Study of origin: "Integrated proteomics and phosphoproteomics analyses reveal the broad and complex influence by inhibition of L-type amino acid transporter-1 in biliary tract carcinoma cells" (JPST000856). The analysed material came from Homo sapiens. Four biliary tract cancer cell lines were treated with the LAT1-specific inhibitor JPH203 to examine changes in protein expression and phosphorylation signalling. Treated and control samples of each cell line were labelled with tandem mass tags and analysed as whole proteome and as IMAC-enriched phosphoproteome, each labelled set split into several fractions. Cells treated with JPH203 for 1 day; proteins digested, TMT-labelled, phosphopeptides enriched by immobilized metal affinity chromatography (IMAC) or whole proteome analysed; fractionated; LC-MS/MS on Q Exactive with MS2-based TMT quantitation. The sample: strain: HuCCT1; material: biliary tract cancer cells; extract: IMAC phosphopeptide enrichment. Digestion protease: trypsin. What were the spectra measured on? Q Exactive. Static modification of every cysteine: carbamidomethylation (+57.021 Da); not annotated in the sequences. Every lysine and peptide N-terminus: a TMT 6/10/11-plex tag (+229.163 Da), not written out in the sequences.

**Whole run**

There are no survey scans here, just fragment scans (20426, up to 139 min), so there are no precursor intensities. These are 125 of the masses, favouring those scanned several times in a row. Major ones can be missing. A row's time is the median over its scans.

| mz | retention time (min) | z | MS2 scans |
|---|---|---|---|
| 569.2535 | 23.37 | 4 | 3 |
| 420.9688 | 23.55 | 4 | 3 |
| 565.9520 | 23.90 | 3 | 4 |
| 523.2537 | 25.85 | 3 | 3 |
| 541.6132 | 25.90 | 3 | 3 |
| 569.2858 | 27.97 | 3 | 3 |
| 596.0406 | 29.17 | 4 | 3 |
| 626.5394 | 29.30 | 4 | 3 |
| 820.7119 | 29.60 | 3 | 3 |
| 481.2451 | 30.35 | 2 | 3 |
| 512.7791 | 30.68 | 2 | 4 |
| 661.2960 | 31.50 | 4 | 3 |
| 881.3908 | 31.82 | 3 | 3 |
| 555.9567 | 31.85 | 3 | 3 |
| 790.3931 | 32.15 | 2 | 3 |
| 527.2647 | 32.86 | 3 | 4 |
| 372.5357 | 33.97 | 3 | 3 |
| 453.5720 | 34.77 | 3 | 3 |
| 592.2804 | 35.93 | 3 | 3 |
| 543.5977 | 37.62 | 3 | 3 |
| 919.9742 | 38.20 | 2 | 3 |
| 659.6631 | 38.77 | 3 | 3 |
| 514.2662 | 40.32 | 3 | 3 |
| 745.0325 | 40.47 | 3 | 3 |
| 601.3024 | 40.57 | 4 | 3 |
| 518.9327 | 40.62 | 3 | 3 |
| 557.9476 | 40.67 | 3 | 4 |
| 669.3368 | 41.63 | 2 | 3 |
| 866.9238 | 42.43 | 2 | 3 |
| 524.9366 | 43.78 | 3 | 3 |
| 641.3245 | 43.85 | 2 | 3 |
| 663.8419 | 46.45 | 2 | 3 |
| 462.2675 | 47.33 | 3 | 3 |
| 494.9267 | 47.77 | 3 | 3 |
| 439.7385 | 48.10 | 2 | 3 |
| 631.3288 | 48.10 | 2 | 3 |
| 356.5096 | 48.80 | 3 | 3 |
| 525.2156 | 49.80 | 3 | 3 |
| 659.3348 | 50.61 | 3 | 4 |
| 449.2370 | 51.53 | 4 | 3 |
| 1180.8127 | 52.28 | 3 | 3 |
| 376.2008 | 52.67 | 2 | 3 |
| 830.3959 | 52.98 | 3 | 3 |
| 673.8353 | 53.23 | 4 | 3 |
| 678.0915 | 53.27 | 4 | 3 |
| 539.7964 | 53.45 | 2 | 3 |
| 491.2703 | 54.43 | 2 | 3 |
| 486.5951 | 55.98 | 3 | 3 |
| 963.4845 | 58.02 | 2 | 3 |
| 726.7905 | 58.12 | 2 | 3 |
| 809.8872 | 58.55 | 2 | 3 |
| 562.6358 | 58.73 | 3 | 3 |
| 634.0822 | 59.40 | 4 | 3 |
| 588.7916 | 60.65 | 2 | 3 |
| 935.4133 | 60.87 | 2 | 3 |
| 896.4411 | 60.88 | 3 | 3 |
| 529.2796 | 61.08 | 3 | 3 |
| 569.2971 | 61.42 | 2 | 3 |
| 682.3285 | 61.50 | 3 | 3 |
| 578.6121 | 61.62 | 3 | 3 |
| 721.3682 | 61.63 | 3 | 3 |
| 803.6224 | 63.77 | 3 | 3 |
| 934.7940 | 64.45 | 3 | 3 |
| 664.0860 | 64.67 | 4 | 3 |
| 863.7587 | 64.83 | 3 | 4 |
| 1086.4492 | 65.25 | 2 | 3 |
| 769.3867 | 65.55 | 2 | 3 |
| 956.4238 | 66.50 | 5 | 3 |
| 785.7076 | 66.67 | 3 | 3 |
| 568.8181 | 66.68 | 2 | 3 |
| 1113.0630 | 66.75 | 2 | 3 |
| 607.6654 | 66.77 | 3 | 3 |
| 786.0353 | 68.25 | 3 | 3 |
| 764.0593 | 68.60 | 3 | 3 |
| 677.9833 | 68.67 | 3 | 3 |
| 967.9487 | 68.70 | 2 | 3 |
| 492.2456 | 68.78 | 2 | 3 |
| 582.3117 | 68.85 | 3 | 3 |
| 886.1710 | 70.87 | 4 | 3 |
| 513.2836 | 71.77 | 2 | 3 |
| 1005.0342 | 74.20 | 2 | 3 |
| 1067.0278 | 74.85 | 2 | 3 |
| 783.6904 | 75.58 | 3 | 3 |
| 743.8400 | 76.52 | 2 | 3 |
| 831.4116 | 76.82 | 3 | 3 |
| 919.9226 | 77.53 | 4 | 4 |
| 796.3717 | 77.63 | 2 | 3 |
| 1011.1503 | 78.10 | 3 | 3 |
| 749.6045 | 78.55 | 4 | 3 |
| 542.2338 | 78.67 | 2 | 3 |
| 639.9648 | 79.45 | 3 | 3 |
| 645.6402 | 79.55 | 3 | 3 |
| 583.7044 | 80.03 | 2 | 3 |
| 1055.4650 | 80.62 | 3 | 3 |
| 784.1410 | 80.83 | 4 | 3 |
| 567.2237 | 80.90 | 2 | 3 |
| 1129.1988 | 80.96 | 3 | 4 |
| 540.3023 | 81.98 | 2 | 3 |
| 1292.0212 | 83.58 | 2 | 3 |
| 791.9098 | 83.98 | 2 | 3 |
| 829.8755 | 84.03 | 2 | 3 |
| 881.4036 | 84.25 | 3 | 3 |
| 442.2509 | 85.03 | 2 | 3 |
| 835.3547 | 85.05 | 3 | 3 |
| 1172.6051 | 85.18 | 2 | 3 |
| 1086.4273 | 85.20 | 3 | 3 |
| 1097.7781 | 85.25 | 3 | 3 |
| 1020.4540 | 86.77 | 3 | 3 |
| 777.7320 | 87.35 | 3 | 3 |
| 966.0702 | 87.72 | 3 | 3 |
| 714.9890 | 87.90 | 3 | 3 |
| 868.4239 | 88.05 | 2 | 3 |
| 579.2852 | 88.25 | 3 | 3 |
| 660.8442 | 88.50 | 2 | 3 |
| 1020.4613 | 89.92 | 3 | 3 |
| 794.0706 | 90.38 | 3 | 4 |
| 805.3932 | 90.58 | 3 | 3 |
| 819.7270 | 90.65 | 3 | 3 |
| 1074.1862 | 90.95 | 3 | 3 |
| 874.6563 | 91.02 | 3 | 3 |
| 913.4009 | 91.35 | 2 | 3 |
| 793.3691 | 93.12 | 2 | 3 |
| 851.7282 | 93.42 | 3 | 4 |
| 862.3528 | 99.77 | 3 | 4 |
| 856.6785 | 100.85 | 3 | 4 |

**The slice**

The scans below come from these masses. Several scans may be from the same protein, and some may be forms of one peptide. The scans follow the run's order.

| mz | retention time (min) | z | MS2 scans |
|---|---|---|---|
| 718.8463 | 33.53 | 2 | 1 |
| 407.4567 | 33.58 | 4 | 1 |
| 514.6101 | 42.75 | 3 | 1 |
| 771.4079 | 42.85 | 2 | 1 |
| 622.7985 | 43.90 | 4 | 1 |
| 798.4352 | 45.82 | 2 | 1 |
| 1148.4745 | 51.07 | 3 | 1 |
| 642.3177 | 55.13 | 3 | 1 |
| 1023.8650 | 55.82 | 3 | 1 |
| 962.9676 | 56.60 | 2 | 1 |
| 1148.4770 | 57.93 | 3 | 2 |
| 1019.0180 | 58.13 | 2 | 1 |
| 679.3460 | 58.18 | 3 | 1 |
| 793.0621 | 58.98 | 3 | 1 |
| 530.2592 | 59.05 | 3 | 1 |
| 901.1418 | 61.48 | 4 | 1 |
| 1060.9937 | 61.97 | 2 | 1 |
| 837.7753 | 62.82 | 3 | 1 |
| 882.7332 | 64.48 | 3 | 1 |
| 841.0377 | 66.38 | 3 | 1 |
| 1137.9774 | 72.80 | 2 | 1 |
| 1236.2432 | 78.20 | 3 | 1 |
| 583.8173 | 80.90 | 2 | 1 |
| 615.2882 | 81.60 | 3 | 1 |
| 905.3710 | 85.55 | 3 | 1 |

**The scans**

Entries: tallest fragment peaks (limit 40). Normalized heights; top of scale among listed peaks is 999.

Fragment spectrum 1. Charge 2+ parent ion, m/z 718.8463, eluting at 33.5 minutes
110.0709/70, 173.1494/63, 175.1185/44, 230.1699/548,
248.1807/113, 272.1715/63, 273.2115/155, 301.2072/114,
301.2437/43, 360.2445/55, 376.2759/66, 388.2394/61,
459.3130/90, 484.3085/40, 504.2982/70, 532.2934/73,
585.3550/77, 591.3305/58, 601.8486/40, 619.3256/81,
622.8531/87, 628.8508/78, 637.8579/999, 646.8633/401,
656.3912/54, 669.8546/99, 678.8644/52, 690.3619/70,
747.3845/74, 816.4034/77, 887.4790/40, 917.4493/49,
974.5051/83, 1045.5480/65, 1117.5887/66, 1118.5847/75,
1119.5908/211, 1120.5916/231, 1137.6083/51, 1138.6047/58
Ions assigned: 376.2759 = y1, 301.2072 = b1, 388.2394 = b2, 532.2934 = b4, 619.3256 = b5, 690.3619 = b6, 747.3845 = b7, 459.3130 = y2-CH4SO, 816.4034 = b8-H3PO4, 273.2115 = a1, 360.2445 = a2, 504.2982 = a4, 591.3305 = a5, 669.8546 = prec-H3PO4^2+, 230.1699 = intact tag
First choice: ASGSSAGS[Phospho]M[Oxidation]K
Certainty: very high
Source protein: FERM domain-containing protein 6 (FRMD6, Q96NE9)

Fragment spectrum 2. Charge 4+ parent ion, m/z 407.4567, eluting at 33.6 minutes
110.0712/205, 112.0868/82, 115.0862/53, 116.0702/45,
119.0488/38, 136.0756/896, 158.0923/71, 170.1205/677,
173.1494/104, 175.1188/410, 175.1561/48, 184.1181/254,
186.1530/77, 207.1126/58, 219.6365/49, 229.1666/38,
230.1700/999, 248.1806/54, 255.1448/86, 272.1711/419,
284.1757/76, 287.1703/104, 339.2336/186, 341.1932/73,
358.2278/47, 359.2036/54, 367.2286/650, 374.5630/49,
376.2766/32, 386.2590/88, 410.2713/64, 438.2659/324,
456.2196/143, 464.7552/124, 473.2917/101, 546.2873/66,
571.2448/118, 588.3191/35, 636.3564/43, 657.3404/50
Ions assigned: 175.1188 = y1, 272.1711 = y2, 367.2286 = b1, 184.1181 = b1^2+, 438.2659 = b2, 219.6365 = b2^2+, 158.0923 = y1-NH3, 255.1448 = y2-NH3, 341.1932 = y3-H3PO4, 456.2196 = y4-H3PO4, 571.2448 = y5-H3PO4, 464.7552 = y6-H3PO4^2+, 546.2873 = y7-H3PO4^2+, 339.2336 = a1, 410.2713 = a2, 473.2917 = internal KD, 588.3191 = internal KDD, 636.3564 = internal YKD, 110.0712 = imm H, 112.0868 = imm R-NH3, 136.0756 = imm Y, 230.1700 = intact tag
First choice: HAYKDDS[Phospho]PR
Certainty: very high
Source protein: A-kinase anchor protein 17A (AKAP17A, Q02040)

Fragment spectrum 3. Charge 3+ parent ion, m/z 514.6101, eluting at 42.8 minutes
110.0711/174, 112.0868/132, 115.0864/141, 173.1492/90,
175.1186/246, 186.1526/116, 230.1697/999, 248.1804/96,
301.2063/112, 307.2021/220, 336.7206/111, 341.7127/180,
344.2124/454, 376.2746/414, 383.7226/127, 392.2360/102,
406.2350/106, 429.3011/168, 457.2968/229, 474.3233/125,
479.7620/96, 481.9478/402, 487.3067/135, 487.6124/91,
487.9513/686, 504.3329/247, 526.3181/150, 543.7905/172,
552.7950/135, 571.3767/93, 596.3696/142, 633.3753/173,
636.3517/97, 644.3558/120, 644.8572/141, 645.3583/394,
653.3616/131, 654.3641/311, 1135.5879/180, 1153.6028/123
Ions assigned: 376.2746 = y1, 504.3329 = y2, 633.3753 = y3, 344.2124 = b1, 457.2968 = b2, 307.2021 = b3^2+, 487.3067 = y2-NH3, 596.3696 = b3-NH3, 341.7127 = b4-H3PO4^2+, 406.2350 = b5-H3PO4^2+, 429.3011 = a2, 481.9478 = prec-H3PO4^3+, 112.0868 = imm R-NH3, 230.1697 = intact tag
First choice: NLRS[Phospho]EEQK
Certainty: very high
Source protein: Protein LYRIC (MTDH, Q86UE4)

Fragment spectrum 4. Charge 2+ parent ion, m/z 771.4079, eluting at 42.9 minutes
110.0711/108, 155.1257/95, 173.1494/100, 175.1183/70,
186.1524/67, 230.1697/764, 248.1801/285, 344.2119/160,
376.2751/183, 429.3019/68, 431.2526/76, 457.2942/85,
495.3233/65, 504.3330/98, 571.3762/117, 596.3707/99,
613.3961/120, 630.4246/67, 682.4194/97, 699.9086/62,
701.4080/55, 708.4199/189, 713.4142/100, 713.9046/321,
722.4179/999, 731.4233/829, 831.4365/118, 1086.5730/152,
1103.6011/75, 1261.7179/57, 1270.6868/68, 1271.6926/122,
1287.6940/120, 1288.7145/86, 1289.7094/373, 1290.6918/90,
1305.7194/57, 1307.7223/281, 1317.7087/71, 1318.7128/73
Same neutral mass as scan 3, at another charge and at about the same time. Shared peaks include scan 3's b1, b2, y1 and y2.
Ions assigned: 376.2751 = y1, 504.3330 = y2, 344.2119 = b1, 457.2942 = b2, 613.3961 = b3, 831.4365 = y5-H3PO4, 596.3707 = b3-NH3, 682.4194 = b4-H3PO4, 429.3019 = a2, 722.4179 = prec-H3PO4^2+, 230.1697 = intact tag
First choice: NLRS[Phospho]EEQK
Certainty: very high
Source protein: Protein LYRIC (MTDH, Q86UE4)

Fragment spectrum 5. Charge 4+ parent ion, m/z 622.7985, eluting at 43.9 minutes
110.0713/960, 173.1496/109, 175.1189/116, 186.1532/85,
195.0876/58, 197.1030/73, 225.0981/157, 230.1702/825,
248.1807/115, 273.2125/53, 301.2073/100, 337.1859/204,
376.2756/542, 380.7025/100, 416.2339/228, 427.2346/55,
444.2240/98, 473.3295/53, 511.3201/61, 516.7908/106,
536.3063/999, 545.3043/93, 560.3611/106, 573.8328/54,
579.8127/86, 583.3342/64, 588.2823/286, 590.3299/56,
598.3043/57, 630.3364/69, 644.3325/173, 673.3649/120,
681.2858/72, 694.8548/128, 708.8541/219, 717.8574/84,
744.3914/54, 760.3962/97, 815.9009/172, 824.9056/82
Ions assigned: 376.2756 = y1, 536.3063 = y2, 673.3649 = y3, 337.1859 = y3^2+, 760.3962 = y4, 380.7025 = y4^2+, 301.2073 = b1, 416.2339 = b2, 588.2823 = b4, 516.7908 = b6^2+, 545.3043 = b7^2+, 579.8127 = b8-H3PO4^2+, 644.3325 = b9-H3PO4^2+, 708.8541 = b10-H3PO4^2+, 815.9009 = b12-H3PO4^2+, 273.2125 = a1, 598.3043 = prec-H3PO4^4+, 197.1030 = internal SH-CO, 225.0981 = internal SH, 110.0713 = imm H, 230.1702 = intact tag
First choice: ADGDSKGS[Phospho]EEVDSHCK
Certainty: high
Source protein: Ribosomal biogenesis protein LAS1L (LAS1L, Q9Y4W2)

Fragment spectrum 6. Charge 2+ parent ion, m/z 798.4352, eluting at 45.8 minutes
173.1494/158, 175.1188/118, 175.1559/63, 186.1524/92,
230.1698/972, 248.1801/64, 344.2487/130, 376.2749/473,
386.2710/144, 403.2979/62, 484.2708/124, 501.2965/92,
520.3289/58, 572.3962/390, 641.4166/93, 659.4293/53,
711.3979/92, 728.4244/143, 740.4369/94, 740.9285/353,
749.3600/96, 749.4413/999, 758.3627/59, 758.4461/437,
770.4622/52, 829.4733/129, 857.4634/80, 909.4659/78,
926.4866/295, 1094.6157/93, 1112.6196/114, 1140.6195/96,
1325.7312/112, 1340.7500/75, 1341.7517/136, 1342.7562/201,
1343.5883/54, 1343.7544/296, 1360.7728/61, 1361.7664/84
Ions assigned: 376.2749 = y1, 572.3962 = y3, 386.2710 = b1, 501.2965 = b2, 728.4244 = b4, 857.4634 = b5, 641.4166 = y4-H3PO4, 770.4622 = y5-H3PO4, 1112.6196 = y8-H3PO4, 484.2708 = b2-NH3, 711.3979 = b4-NH3, 926.4866 = b6-H3PO4, 829.4733 = a5, 749.4413 = prec-H3PO4^2+, 230.1698 = intact tag
First choice: RDLNES[Phospho]PVK
Certainty: very high
Source protein: BRCA1-A complex subunit RAP80 (UIMC1, Q96RL1)

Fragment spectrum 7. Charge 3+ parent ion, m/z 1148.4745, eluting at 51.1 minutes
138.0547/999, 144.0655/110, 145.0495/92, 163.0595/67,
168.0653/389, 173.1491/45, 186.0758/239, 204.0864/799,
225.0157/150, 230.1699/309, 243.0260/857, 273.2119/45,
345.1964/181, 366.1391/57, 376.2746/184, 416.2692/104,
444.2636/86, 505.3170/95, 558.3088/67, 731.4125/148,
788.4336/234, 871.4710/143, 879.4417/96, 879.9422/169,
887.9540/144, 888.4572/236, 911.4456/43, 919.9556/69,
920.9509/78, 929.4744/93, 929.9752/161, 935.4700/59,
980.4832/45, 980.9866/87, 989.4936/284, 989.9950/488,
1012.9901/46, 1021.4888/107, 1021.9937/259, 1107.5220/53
Ions assigned: 376.2746 = y1, 505.3170 = y2, 731.4125 = y4, 788.4336 = y5, 230.1699 = intact tag
First choice: SSEEGPGDS[Phospho]AS[Phospho]PVFTAPAES[Phospho]EGPGPEEK
Certainty: very low
Runners-up: SS[Phospho]EEGPGDSAS[Phospho]PVFTAPAES[Phospho]EGPGPEEK, very low; SS[Phospho]EEGPGDS[Phospho]AS[Phospho]PVFTAPAESEGPGPEEK, very low
Positional isomers that this scan does not fully resolve.
Source protein: SH3 and cysteine-rich domain-containing protein 2 (STAC2, Q6ZMT1), if the peptide is right

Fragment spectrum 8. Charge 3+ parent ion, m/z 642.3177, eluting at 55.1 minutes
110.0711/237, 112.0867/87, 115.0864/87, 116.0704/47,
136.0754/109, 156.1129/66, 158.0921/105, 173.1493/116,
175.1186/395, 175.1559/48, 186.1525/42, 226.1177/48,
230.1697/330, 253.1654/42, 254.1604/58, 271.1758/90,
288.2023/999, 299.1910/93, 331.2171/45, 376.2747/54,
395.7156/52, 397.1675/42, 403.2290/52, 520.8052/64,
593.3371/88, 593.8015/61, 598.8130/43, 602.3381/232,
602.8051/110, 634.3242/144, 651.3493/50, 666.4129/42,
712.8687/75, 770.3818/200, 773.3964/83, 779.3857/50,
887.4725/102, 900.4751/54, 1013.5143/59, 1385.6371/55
Ions assigned: 175.1186 = y1, 288.2023 = y2, 403.2290 = y3, 331.2171 = b1, 634.3242 = b4, 395.7156 = b5^2+, 158.0921 = y1-NH3, 271.1758 = y2-NH3, 900.4751 = y8-H3PO4, 773.3964 = b5-NH3, 598.8130 = b9-H3PO4^2+, 712.8687 = b11-H3PO4^2+, 770.3818 = b12-H3PO4^2+, 110.0711 = imm H, 112.0867 = imm R-NH3, 230.1697 = intact tag
First choice: TSTDRHSLS[Phospho]LDDIR
Certainty: low
Runners-up: TSTDRHS[Phospho]LSLDDIR, very low
Positional isomers that this scan does not fully resolve.
Source protein: FERM domain-containing protein 6 (FRMD6, Q96NE9)

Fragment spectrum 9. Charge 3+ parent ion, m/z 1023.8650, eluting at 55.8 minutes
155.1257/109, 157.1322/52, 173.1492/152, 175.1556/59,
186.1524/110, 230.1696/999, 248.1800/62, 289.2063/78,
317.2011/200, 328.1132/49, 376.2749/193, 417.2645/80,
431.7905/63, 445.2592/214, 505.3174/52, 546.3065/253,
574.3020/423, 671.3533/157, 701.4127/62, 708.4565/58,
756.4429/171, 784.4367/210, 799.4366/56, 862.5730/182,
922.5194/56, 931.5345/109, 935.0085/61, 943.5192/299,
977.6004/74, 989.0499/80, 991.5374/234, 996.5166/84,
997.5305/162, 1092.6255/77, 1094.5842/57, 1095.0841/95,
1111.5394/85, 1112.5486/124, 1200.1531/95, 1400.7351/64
Ions assigned: 376.2749 = y1, 505.3174 = y2, 862.5730 = y3, 431.7905 = y3^2+, 977.6004 = y4, 1092.6255 = y5, 317.2011 = b1, 445.2592 = b2, 574.3020 = b3, 671.3533 = b4, 784.4367 = b5, 996.5166 = b7, 1111.5394 = b8, 1094.5842 = y13-H3PO4^2+, 289.2063 = a1, 417.2645 = a2, 546.3065 = a3, 756.4429 = a5, 328.1132 = internal PDD, 230.1696 = intact tag, 1095.0841 = y13-H3PO4^2+ iso1
First choice: SQEPIPDDQKVS[Phospho]DDDKEK
Certainty: very high
Source protein: Protein LYRIC (MTDH, Q86UE4)

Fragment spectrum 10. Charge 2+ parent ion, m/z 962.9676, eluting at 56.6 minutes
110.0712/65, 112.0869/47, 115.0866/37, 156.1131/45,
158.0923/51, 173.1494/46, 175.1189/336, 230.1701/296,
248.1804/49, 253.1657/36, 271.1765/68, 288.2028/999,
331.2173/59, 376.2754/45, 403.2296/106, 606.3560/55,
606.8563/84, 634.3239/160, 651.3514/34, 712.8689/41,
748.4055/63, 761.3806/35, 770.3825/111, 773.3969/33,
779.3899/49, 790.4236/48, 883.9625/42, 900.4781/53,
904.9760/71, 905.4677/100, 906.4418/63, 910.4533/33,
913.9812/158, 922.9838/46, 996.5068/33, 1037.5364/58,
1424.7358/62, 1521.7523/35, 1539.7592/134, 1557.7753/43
Ions assigned: 175.1189 = y1, 288.2028 = y2, 403.2296 = y3, 331.2173 = b1, 634.3239 = b4, 790.4236 = b5, 158.0923 = y1-NH3, 271.1765 = y2-NH3, 900.4781 = y8-H3PO4, 1037.5364 = y9-H3PO4, 773.3969 = b5-NH3, 910.4533 = b6-NH3, 996.5068 = b7-H3PO4, 1424.7358 = b11-H3PO4, 712.8689 = b11-H3PO4^2+, 1539.7592 = b12-H3PO4, 770.3825 = b12-H3PO4^2+, 913.9812 = prec-H3PO4^2+, 110.0712 = imm H, 112.0869 = imm R-NH3, 230.1701 = intact tag
First choice: TSTDRHS[Phospho]LSLDDIR
Certainty: low
Runners-up: TSTDRHSLS[Phospho]LDDIR, low
Positional isomers that this scan does not fully resolve.
Source protein: FERM domain-containing protein 6 (FRMD6, Q96NE9)

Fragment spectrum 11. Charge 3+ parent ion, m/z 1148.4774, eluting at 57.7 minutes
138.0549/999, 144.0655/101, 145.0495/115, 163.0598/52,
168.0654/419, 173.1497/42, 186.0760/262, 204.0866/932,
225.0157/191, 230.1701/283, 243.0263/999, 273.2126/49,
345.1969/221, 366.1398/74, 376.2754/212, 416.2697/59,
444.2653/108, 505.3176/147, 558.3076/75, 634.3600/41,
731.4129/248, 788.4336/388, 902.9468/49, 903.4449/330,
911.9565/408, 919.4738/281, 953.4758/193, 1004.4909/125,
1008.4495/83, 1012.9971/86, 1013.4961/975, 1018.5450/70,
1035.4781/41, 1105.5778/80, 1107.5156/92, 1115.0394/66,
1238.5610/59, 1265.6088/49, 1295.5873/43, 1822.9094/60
Ions assigned: 376.2754 = y1, 505.3176 = y2, 634.3600 = y3, 731.4129 = y4, 788.4336 = y5, 230.1701 = intact tag
First choice: SSEEGPGDS[Phospho]AS[Phospho]PVFTAPAES[Phospho]EGPGPEEK
Certainty: very low
Runners-up: SS[Phospho]EEGPGDSAS[Phospho]PVFTAPAES[Phospho]EGPGPEEK, very low; SSEEGPGDSAS[Phospho]PVFT[Phospho]APAES[Phospho]EGPGPEEK, very low; S[Phospho]SEEGPGDSAS[Phospho]PVFTAPAES[Phospho]EGPGPEEK, very low
Positional isomers that this scan does not fully resolve.
Source protein: SH3 and cysteine-rich domain-containing protein 2 (STAC2, Q6ZMT1), if the peptide is right

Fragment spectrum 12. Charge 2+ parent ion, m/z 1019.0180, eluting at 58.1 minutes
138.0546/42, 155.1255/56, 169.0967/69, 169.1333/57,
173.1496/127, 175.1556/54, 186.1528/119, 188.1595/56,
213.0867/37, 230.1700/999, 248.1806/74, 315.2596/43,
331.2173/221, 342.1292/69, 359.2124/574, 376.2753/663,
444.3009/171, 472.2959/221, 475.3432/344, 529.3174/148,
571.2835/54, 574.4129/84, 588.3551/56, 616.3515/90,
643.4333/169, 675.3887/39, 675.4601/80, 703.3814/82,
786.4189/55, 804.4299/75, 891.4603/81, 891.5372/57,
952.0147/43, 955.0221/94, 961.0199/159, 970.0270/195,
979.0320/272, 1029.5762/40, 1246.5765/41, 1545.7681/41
Ions assigned: 376.2753 = y1, 475.3432 = y2, 574.4129 = y3, 675.4601 = y4, 891.5372 = y6, 359.2124 = b1, 472.2959 = b2, 529.3174 = b3, 616.3515 = b4, 703.3814 = b5, 804.4299 = b6, 891.4603 = b7, 786.4189 = b6-H2O, 331.2173 = a1, 444.3009 = a2, 588.3551 = a4, 675.3887 = a5, 230.1700 = intact tag
First choice: EIGSSTSS[Phospho]SSETVVK at M+1
Certainty: low
Runners-up: EIGSSTSSS[Phospho]SETVVK at M+1, low
Positional isomers that this scan does not fully resolve.
Source protein: FERM domain-containing protein 6 (FRMD6, Q96NE9)

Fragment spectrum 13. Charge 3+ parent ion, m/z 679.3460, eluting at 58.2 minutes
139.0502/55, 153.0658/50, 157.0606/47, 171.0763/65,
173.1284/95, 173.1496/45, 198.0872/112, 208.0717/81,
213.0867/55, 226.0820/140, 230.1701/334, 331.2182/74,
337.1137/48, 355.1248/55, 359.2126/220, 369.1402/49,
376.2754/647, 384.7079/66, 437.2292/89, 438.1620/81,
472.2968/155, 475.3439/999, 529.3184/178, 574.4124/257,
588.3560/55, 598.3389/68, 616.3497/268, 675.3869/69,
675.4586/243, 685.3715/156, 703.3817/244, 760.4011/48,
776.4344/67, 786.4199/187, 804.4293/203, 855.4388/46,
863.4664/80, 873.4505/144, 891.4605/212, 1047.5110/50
Ions assigned: 376.2754 = y1, 475.3439 = y2, 574.4124 = y3, 675.4586 = y4, 359.2126 = b1, 472.2968 = b2, 529.3184 = b3, 616.3497 = b4, 703.3817 = b5, 804.4293 = b6, 891.4605 = b7, 598.3389 = b4-H2O, 685.3715 = b5-H2O, 786.4199 = b6-H2O, 873.4505 = b7-H2O, 1047.5110 = b9-H3PO4, 331.2182 = a1, 588.3560 = a4, 675.3869 = a5, 776.4344 = a6, 863.4664 = a7, 230.1701 = intact tag
First choice: EIGSSTSSS[Phospho]SETVVK
Certainty: low
Runners-up: EIGSSTSSSS[Phospho]ETVVK, very low; EIGSSTSS[Phospho]SSETVVK, very low; EIGSSTS[Phospho]SSSETVVK, very low
Positional isomers that this scan does not fully resolve.
Source protein: FERM domain-containing protein 6 (FRMD6, Q96NE9)

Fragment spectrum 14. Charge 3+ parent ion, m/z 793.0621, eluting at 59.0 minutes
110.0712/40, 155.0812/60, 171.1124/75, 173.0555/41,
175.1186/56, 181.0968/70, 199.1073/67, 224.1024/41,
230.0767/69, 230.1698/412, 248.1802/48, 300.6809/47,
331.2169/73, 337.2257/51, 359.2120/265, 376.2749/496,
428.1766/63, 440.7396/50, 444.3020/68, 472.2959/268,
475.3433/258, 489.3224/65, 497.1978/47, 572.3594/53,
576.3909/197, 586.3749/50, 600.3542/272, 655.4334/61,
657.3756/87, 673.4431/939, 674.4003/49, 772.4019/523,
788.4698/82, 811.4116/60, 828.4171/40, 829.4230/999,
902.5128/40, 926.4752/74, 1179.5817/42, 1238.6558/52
Ions assigned: 376.2749 = y1, 475.3433 = y2, 576.3909 = y3, 673.4431 = y4, 337.2257 = y4^2+, 788.4698 = y5, 902.5128 = y6, 359.2120 = b1, 472.2959 = b2, 600.3542 = b3, 657.3756 = b4, 772.4019 = b5, 829.4230 = b6, 926.4752 = b7, 655.4334 = y4-H2O, 811.4116 = b6-H2O, 1179.5817 = b10-H3PO4, 331.2169 = a1, 444.3020 = a2, 572.3594 = a3, 155.0812 = internal GP, 171.1124 = internal PT-CO, 173.0555 = internal GD, 181.0968 = internal PT-H2O, 199.1073 = internal PT, 230.0767 = internal ND, 428.1766 = internal PTND, 230.1698 = intact tag
First choice: ELQGDGPPSS[Phospho]PTNDPTVK
Certainty: moderate
Runners-up: ELQGDGPPS[Phospho]SPTNDPTVK, very low; ELQGDGPPSSPT[Phospho]NDPTVK, very low
Positional isomers that this scan does not fully resolve.
Source protein: Chromodomain-helicase-DNA-binding protein 3 (CHD3, Q12873)

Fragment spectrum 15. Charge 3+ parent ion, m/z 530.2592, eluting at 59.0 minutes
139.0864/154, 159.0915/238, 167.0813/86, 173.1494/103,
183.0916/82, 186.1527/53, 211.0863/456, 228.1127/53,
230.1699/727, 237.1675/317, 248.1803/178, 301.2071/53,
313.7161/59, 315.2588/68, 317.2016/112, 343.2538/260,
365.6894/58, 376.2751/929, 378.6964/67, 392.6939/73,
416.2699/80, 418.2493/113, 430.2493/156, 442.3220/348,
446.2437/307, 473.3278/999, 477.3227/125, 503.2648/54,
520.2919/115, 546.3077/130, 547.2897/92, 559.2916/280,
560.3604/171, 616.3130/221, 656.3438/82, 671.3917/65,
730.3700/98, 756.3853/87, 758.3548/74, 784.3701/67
Ions assigned: 376.2751 = y1, 473.3278 = y2, 237.1675 = y2^2+, 560.3604 = y3, 317.2016 = b1, 446.2437 = b2, 547.2897 = b3, 671.3917 = y4-H2O, 616.3130 = b4-H3PO4, 418.2493 = a2, 159.0915 = imm W, 230.1699 = intact tag
First choice: SETS[Phospho]WESPK
Certainty: high
Source protein: Protein LYRIC (MTDH, Q86UE4)

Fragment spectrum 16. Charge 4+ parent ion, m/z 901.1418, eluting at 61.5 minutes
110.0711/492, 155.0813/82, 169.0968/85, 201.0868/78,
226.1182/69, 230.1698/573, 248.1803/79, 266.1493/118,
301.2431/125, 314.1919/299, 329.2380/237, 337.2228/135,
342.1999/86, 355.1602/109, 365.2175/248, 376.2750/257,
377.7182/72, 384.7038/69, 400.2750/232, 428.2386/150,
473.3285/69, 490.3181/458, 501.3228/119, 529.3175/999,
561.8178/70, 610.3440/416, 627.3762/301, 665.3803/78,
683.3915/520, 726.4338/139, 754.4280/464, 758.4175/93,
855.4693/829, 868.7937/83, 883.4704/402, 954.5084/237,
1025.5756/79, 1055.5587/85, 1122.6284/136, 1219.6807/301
Ions assigned: 376.2750 = y1, 490.3181 = y2, 627.3762 = y3, 314.1919 = y3^2+, 758.4175 = y4, 855.4693 = y5, 428.2386 = y5^2+, 1025.5756 = y7, 1122.6284 = y8, 561.8178 = y8^2+, 1219.6807 = y9, 610.3440 = y9^2+, 329.2380 = b1, 400.2750 = b2, 529.3175 = b3, 683.3915 = b5, 754.4280 = b6, 883.4704 = b7, 954.5084 = b8, 1055.5587 = b9, 665.3803 = b5-H2O, 301.2431 = a1, 501.3228 = a3, 726.4338 = a6, 155.0813 = internal PG, 169.0968 = internal PA, 201.0868 = internal AE, 226.1182 = internal PGA, 266.1493 = internal PPA, 355.1602 = internal AEPG, 365.2175 = internal PPAV, 110.0711 = imm H, 230.1698 = intact tag
First choice: VAEPGAEATS[Phospho]S[Phospho]TGEES[Phospho]GSEHPPAVPMHNK
Certainty: very low
Runners-up: VAEPGAEATS[Phospho]S[Phospho]TGEESGS[Phospho]EHPPAVPMHNK, very low; VAEPGAEATSS[Phospho]TGEES[Phospho]GS[Phospho]EHPPAVPMHNK, very low; VAEPGAEATS[Phospho]STGEES[Phospho]GS[Phospho]EHPPAVPMHNK, very low
Positional isomers that this scan does not fully resolve.
Source protein: Ribosomal RNA processing protein 1 homolog B (RRP1B, Q14684), if the peptide is right

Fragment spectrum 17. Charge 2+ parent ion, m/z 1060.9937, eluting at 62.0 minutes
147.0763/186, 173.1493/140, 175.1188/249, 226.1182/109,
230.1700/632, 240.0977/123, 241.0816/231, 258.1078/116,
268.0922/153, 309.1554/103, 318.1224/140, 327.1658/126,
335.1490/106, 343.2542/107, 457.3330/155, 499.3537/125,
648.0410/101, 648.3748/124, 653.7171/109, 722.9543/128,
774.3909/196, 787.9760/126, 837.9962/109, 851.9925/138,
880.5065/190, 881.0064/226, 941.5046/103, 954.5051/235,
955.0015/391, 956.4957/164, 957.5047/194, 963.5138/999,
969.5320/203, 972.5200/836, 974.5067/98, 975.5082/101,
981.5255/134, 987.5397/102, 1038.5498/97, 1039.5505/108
Ions assigned: 175.1188 = y1, 335.1490 = y2, 774.3909 = y6, 343.2542 = b1, 499.3537 = b2, 318.1224 = y2-NH3, 956.4957 = y8-H3PO4, 969.5320 = b7-H3PO4, 230.1700 = intact tag, 957.5047 = y8-H3PO4 iso1
First choice: LRGQS[Phospho]TDS[Phospho]LPQTICR
Certainty: low
Runners-up: LRGQST[Phospho]DS[Phospho]LPQTICR, very low
Positional isomers that this scan does not fully resolve.
Source protein: FERM domain-containing protein 6 (FRMD6, Q96NE9)

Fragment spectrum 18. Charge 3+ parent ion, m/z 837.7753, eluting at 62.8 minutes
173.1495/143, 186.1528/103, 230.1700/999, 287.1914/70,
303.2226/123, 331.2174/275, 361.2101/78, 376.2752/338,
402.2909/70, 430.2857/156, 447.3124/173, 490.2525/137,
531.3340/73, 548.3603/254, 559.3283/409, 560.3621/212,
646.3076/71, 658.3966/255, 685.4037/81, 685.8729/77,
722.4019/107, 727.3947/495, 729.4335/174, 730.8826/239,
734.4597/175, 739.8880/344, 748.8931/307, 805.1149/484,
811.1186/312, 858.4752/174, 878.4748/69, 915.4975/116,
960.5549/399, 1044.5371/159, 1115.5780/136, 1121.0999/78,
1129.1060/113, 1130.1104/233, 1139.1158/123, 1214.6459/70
Ions assigned: 376.2752 = y1, 447.3124 = y2, 548.3603 = y3, 734.4597 = y5, 331.2174 = b1, 430.2857 = b2, 559.3283 = b3, 658.3966 = b4, 729.4335 = b5, 858.4752 = b6, 915.4975 = b7, 1044.5371 = b8, 1115.5780 = b9, 1214.6459 = b10, 685.8729 = b11^2+, 727.3947 = b12-H3PO4^2+, 303.2226 = a1, 402.2909 = a2, 531.3340 = a3, 230.1700 = intact tag
First choice: TVEVAEGEAVRT[Phospho]PQSVTAK at M+1
Certainty: very high
Source protein: Protein LYRIC (MTDH, Q86UE4)

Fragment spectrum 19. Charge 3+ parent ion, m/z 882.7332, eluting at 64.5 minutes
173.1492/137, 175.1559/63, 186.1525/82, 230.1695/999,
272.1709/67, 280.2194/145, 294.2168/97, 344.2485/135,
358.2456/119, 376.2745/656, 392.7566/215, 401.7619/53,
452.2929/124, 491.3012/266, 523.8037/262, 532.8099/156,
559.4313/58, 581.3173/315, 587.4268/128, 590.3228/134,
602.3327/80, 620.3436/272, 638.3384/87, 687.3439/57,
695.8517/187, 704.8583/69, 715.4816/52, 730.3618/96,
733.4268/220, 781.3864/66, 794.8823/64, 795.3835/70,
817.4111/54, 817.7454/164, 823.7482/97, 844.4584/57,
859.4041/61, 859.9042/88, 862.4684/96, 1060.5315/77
Ions assigned: 376.2745 = y1, 491.3012 = y2, 620.3436 = y3, 733.4268 = y4, 862.4684 = y5, 587.4268 = b1, 294.2168 = b1^2+, 715.4816 = b2, 358.2456 = b2^2+, 602.3327 = y3-H2O, 844.4584 = y5-H2O, 1060.5315 = y7-H3PO4, 392.7566 = b3-H3PO4^2+, 523.8037 = b5-H3PO4^2+, 581.3173 = b6-H3PO4^2+, 638.3384 = b7-H3PO4^2+, 695.8517 = b8-H3PO4^2+, 559.4313 = a1, 230.1695 = intact tag
First choice: KQS[Phospho]FDDNDS[Phospho]EELEDK
Certainty: very high
Source protein: Eukaryotic translation initiation factor 5B (EIF5B, O60841)

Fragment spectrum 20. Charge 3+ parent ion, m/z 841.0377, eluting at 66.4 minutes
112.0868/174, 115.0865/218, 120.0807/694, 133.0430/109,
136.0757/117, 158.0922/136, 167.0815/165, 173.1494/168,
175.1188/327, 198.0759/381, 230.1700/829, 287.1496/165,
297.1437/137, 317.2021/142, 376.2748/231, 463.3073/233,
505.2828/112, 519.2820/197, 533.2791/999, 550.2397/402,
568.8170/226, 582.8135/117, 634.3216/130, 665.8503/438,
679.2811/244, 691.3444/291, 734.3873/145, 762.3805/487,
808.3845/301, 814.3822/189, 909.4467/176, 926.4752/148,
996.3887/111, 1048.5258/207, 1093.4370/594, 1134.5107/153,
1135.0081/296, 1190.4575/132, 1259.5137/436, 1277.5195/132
Ions assigned: 175.1188 = y1, 550.2397 = y5, 679.2811 = y6, 996.3887 = y9, 1093.4370 = y10, 317.2021 = b1, 533.2791 = b3, 634.3216 = b4, 691.3444 = b5, 762.3805 = b6, 909.4467 = b7, 582.8135 = b9^2+, 158.0922 = y1-NH3, 1259.5137 = y12-H3PO4, 1048.5258 = b8-NH3, 665.8503 = b11-H3PO4^2+, 505.2828 = a3, 734.3873 = a6, 808.3845 = prec-H3PO4^3+, 112.0868 = imm R-NH3, 120.0807 = imm F, 133.0430 = imm C(cam), 230.1700 = intact tag
First choice: SSETGAFRVPS[Phospho]PGMEEAGCSR
Certainty: very high
Source protein: BRCA1-A complex subunit RAP80 (UIMC1, Q96RL1)

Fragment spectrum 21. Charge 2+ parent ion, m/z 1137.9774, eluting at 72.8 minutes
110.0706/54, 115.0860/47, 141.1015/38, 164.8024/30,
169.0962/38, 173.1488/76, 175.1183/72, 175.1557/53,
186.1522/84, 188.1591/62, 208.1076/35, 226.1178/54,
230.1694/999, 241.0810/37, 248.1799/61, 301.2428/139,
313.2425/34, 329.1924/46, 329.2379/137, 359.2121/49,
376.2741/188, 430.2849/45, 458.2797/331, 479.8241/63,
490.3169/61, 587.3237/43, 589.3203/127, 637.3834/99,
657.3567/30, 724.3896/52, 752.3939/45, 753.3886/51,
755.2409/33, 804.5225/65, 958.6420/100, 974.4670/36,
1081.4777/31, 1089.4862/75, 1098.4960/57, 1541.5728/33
Ions assigned: 376.2741 = y1, 490.3169 = y2, 637.3834 = y3, 329.2379 = b1, 458.2797 = b2, 589.3203 = b3, 301.2428 = a1, 430.2849 = a2, 230.1694 = intact tag
First choice: VEMYS[Phospho]GSDDDDDFNK
Certainty: low
Runners-up: VEMYSGS[Phospho]DDDDDFNK, low; VEMY[Phospho]SGSDDDDDFNK, very low
Positional isomers that this scan does not fully resolve.
Source protein: Eukaryotic translation initiation factor 5B (EIF5B, O60841)

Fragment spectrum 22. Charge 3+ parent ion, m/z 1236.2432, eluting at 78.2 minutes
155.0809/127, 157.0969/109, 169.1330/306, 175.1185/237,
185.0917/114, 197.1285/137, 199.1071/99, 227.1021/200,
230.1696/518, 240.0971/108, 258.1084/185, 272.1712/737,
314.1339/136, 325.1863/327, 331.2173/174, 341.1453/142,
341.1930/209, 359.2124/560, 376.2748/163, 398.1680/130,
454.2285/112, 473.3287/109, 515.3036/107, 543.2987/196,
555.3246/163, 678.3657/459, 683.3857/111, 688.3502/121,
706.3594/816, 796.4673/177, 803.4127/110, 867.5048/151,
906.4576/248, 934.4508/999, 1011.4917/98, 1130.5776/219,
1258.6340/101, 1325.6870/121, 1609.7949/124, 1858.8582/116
Ions assigned: 175.1185 = y1, 272.1712 = y2, 359.2124 = b1, 543.2987 = b3, 706.3594 = b4, 803.4127 = b5, 934.4508 = b6, 1130.5776 = b8, 1258.6340 = b9, 341.1930 = y3-H3PO4, 555.3246 = y5-H3PO4, 683.3857 = y6-H3PO4, 796.4673 = y7-H3PO4, 867.5048 = y8-H3PO4, 1325.6870 = y12-H3PO4, 688.3502 = b4-H2O, 331.2173 = a1, 515.3036 = a3, 678.3657 = a4, 906.4576 = a6, 155.0809 = internal PG, 157.0969 = internal PS-CO, 169.1330 = internal PV-CO, 185.0917 = internal PS, 197.1285 = internal PV, 199.1071 = internal PE-CO, 227.1021 = internal PE, 240.0971 = internal QE-H2O, 258.1084 = internal QE, 314.1339 = internal PES, 325.1863 = internal PVQ, 398.1680 = internal PGEN, 454.2285 = internal PVQE, 230.1696 = intact tag
First choice: EPSYPMPVQETQAPESPGENSEQALQTLS[Phospho]PR
Certainty: very high
Source protein: Mitochondrial antiviral-signaling protein (MAVS, Q7Z434)

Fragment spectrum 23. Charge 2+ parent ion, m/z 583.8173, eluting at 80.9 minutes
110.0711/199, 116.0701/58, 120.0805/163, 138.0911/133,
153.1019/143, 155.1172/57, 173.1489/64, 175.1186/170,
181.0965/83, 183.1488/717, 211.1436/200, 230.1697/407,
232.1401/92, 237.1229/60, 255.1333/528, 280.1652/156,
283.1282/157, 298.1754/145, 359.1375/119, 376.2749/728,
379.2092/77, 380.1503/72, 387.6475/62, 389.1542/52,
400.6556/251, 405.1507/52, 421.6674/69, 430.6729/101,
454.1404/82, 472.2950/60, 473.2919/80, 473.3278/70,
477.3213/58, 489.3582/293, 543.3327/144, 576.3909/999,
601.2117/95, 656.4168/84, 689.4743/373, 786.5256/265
Ions assigned: no assignments
First choice: no reliable match

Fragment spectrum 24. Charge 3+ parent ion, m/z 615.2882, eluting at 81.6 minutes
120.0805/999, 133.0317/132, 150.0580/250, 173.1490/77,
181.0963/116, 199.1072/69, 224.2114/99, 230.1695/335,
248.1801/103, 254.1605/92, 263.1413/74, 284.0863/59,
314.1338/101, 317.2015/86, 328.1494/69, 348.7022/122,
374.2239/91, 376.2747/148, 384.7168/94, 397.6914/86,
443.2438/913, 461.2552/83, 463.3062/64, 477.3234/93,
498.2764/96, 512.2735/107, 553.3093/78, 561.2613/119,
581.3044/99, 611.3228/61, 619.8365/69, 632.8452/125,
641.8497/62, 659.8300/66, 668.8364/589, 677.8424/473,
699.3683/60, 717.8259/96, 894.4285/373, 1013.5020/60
Ions assigned: 150.0580 = y1, 263.1413 = y2, 317.2015 = b1, 374.2239 = b2, 397.6914 = b5^2+, 561.2613 = b8^2+, 717.8259 = b11^2+, 443.2438 = b3-H3PO4, 348.7022 = b5-H3PO4^2+, 512.2735 = b8-H3PO4^2+, 611.3228 = b10-H3PO4^2+, 668.8364 = b11-H3PO4^2+, 181.0963 = internal PT-H2O, 199.1072 = internal PT, 254.1605 = internal PR, 314.1338 = internal PTD, 328.1494 = internal PTE, 581.3044 = internal PRPTE, 120.0805 = imm F, 230.1695 = intact tag
First choice: SGS[Phospho]PRPTEPTDFLM
Certainty: very high
Source protein: Centrosomal protein of 131 kDa (CEP131, Q9UPN4)

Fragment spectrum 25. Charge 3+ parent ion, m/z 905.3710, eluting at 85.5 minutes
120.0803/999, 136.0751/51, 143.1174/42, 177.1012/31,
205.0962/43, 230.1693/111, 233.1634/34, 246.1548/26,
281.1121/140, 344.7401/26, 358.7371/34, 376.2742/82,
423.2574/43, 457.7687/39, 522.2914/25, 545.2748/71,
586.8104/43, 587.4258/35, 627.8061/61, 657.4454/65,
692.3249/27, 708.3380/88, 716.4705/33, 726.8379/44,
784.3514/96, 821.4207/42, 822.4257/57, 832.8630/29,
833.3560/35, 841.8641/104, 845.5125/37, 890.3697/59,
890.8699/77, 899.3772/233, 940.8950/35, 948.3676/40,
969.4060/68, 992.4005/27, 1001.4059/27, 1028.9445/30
Ions assigned: no assignments
First choice: no confident match

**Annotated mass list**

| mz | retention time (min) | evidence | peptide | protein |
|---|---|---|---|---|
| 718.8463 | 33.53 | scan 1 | ASGSSAGS[Phospho]M[Oxidation]K | FRMD6 |
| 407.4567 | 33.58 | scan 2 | HAYKDDS[Phospho]PR | AKAP17A |
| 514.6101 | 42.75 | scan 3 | NLRS[Phospho]EEQK | MTDH |
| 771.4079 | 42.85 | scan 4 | NLRS[Phospho]EEQK | MTDH |
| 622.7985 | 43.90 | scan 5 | ADGDSKGS[Phospho]EEVDSHCK | LAS1L |
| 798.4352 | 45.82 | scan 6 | RDLNES[Phospho]PVK | UIMC1 |
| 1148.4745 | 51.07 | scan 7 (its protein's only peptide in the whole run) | SSEEGPGDS[Phospho]AS[Phospho]PVFTAPAES[Phospho]EGPGPEEK (only a guess) | STAC2, if the peptide is right (rests on one peptide) |
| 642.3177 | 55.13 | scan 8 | TSTDRHSLS[Phospho]LDDIR (site uncertain) | FRMD6 |
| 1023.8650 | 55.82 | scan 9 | SQEPIPDDQKVS[Phospho]DDDKEK | MTDH |
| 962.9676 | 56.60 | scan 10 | TSTDRHS[Phospho]LSLDDIR (site uncertain) | FRMD6 |
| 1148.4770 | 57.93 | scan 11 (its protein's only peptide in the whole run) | SSEEGPGDS[Phospho]AS[Phospho]PVFTAPAES[Phospho]EGPGPEEK (only a guess) | STAC2, if the peptide is right (rests on one peptide) |
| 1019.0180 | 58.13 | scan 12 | EIGSSTSS[Phospho]SSETVVK at M+1 (site uncertain) | FRMD6 |
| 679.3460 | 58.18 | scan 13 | EIGSSTSSS[Phospho]SETVVK (site uncertain) | FRMD6 |
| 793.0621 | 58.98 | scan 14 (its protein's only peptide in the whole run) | ELQGDGPPSS[Phospho]PTNDPTVK (site uncertain) | CHD3 (rests on one peptide) |
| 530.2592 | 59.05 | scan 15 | SETS[Phospho]WESPK | MTDH |
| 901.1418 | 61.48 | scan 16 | VAEPGAEATS[Phospho]S[Phospho]TGEES[Phospho]GSEHPPAVPMHNK (only a guess) | RRP1B, if the peptide is right |
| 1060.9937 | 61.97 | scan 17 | LRGQS[Phospho]TDS[Phospho]LPQTICR (site uncertain) | FRMD6 |
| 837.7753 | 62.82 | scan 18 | TVEVAEGEAVRT[Phospho]PQSVTAK at M+1 | MTDH |
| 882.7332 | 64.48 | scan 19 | KQS[Phospho]FDDNDS[Phospho]EELEDK | EIF5B |
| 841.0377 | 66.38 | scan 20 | SSETGAFRVPS[Phospho]PGMEEAGCSR | UIMC1 |
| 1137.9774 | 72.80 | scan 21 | VEMYS[Phospho]GSDDDDDFNK (site uncertain) | EIF5B |
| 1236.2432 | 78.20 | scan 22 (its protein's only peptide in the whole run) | EPSYPMPVQETQAPESPGENSEQALQTLS[Phospho]PR | MAVS (rests on one peptide) |
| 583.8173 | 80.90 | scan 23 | unknown | - |
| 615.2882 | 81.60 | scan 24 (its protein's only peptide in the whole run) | SGS[Phospho]PRPTEPTDFLM | CEP131 (rests on one peptide) |
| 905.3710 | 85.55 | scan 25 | unknown | - |

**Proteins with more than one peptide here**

- Scans 1, 8, 10, 12, 13 and 17: 4 peptides of FERM domain-containing protein 6 (FRMD6, Q96NE9). These scans cover residues 368-377, 503-532 and 536-549 of its 622 residues.
- Scans 3, 4, 9, 15 and 18: 4 peptides of Protein LYRIC (MTDH, Q86UE4). These scans cover residues 108-115, 132-150, 415-432 and 562-570 of its 582 residues.
- Scans 6 and 20: 2 peptides of BRCA1-A complex subunit RAP80 (UIMC1, Q96RL1). These scans cover residues 643-663 and 672-680 of its 719 residues.
- Scans 19 and 21: 2 peptides of Eukaryotic translation initiation factor 5B (EIF5B, O60841). These scans cover residues 105-119 and 131-145 of its 1220 residues.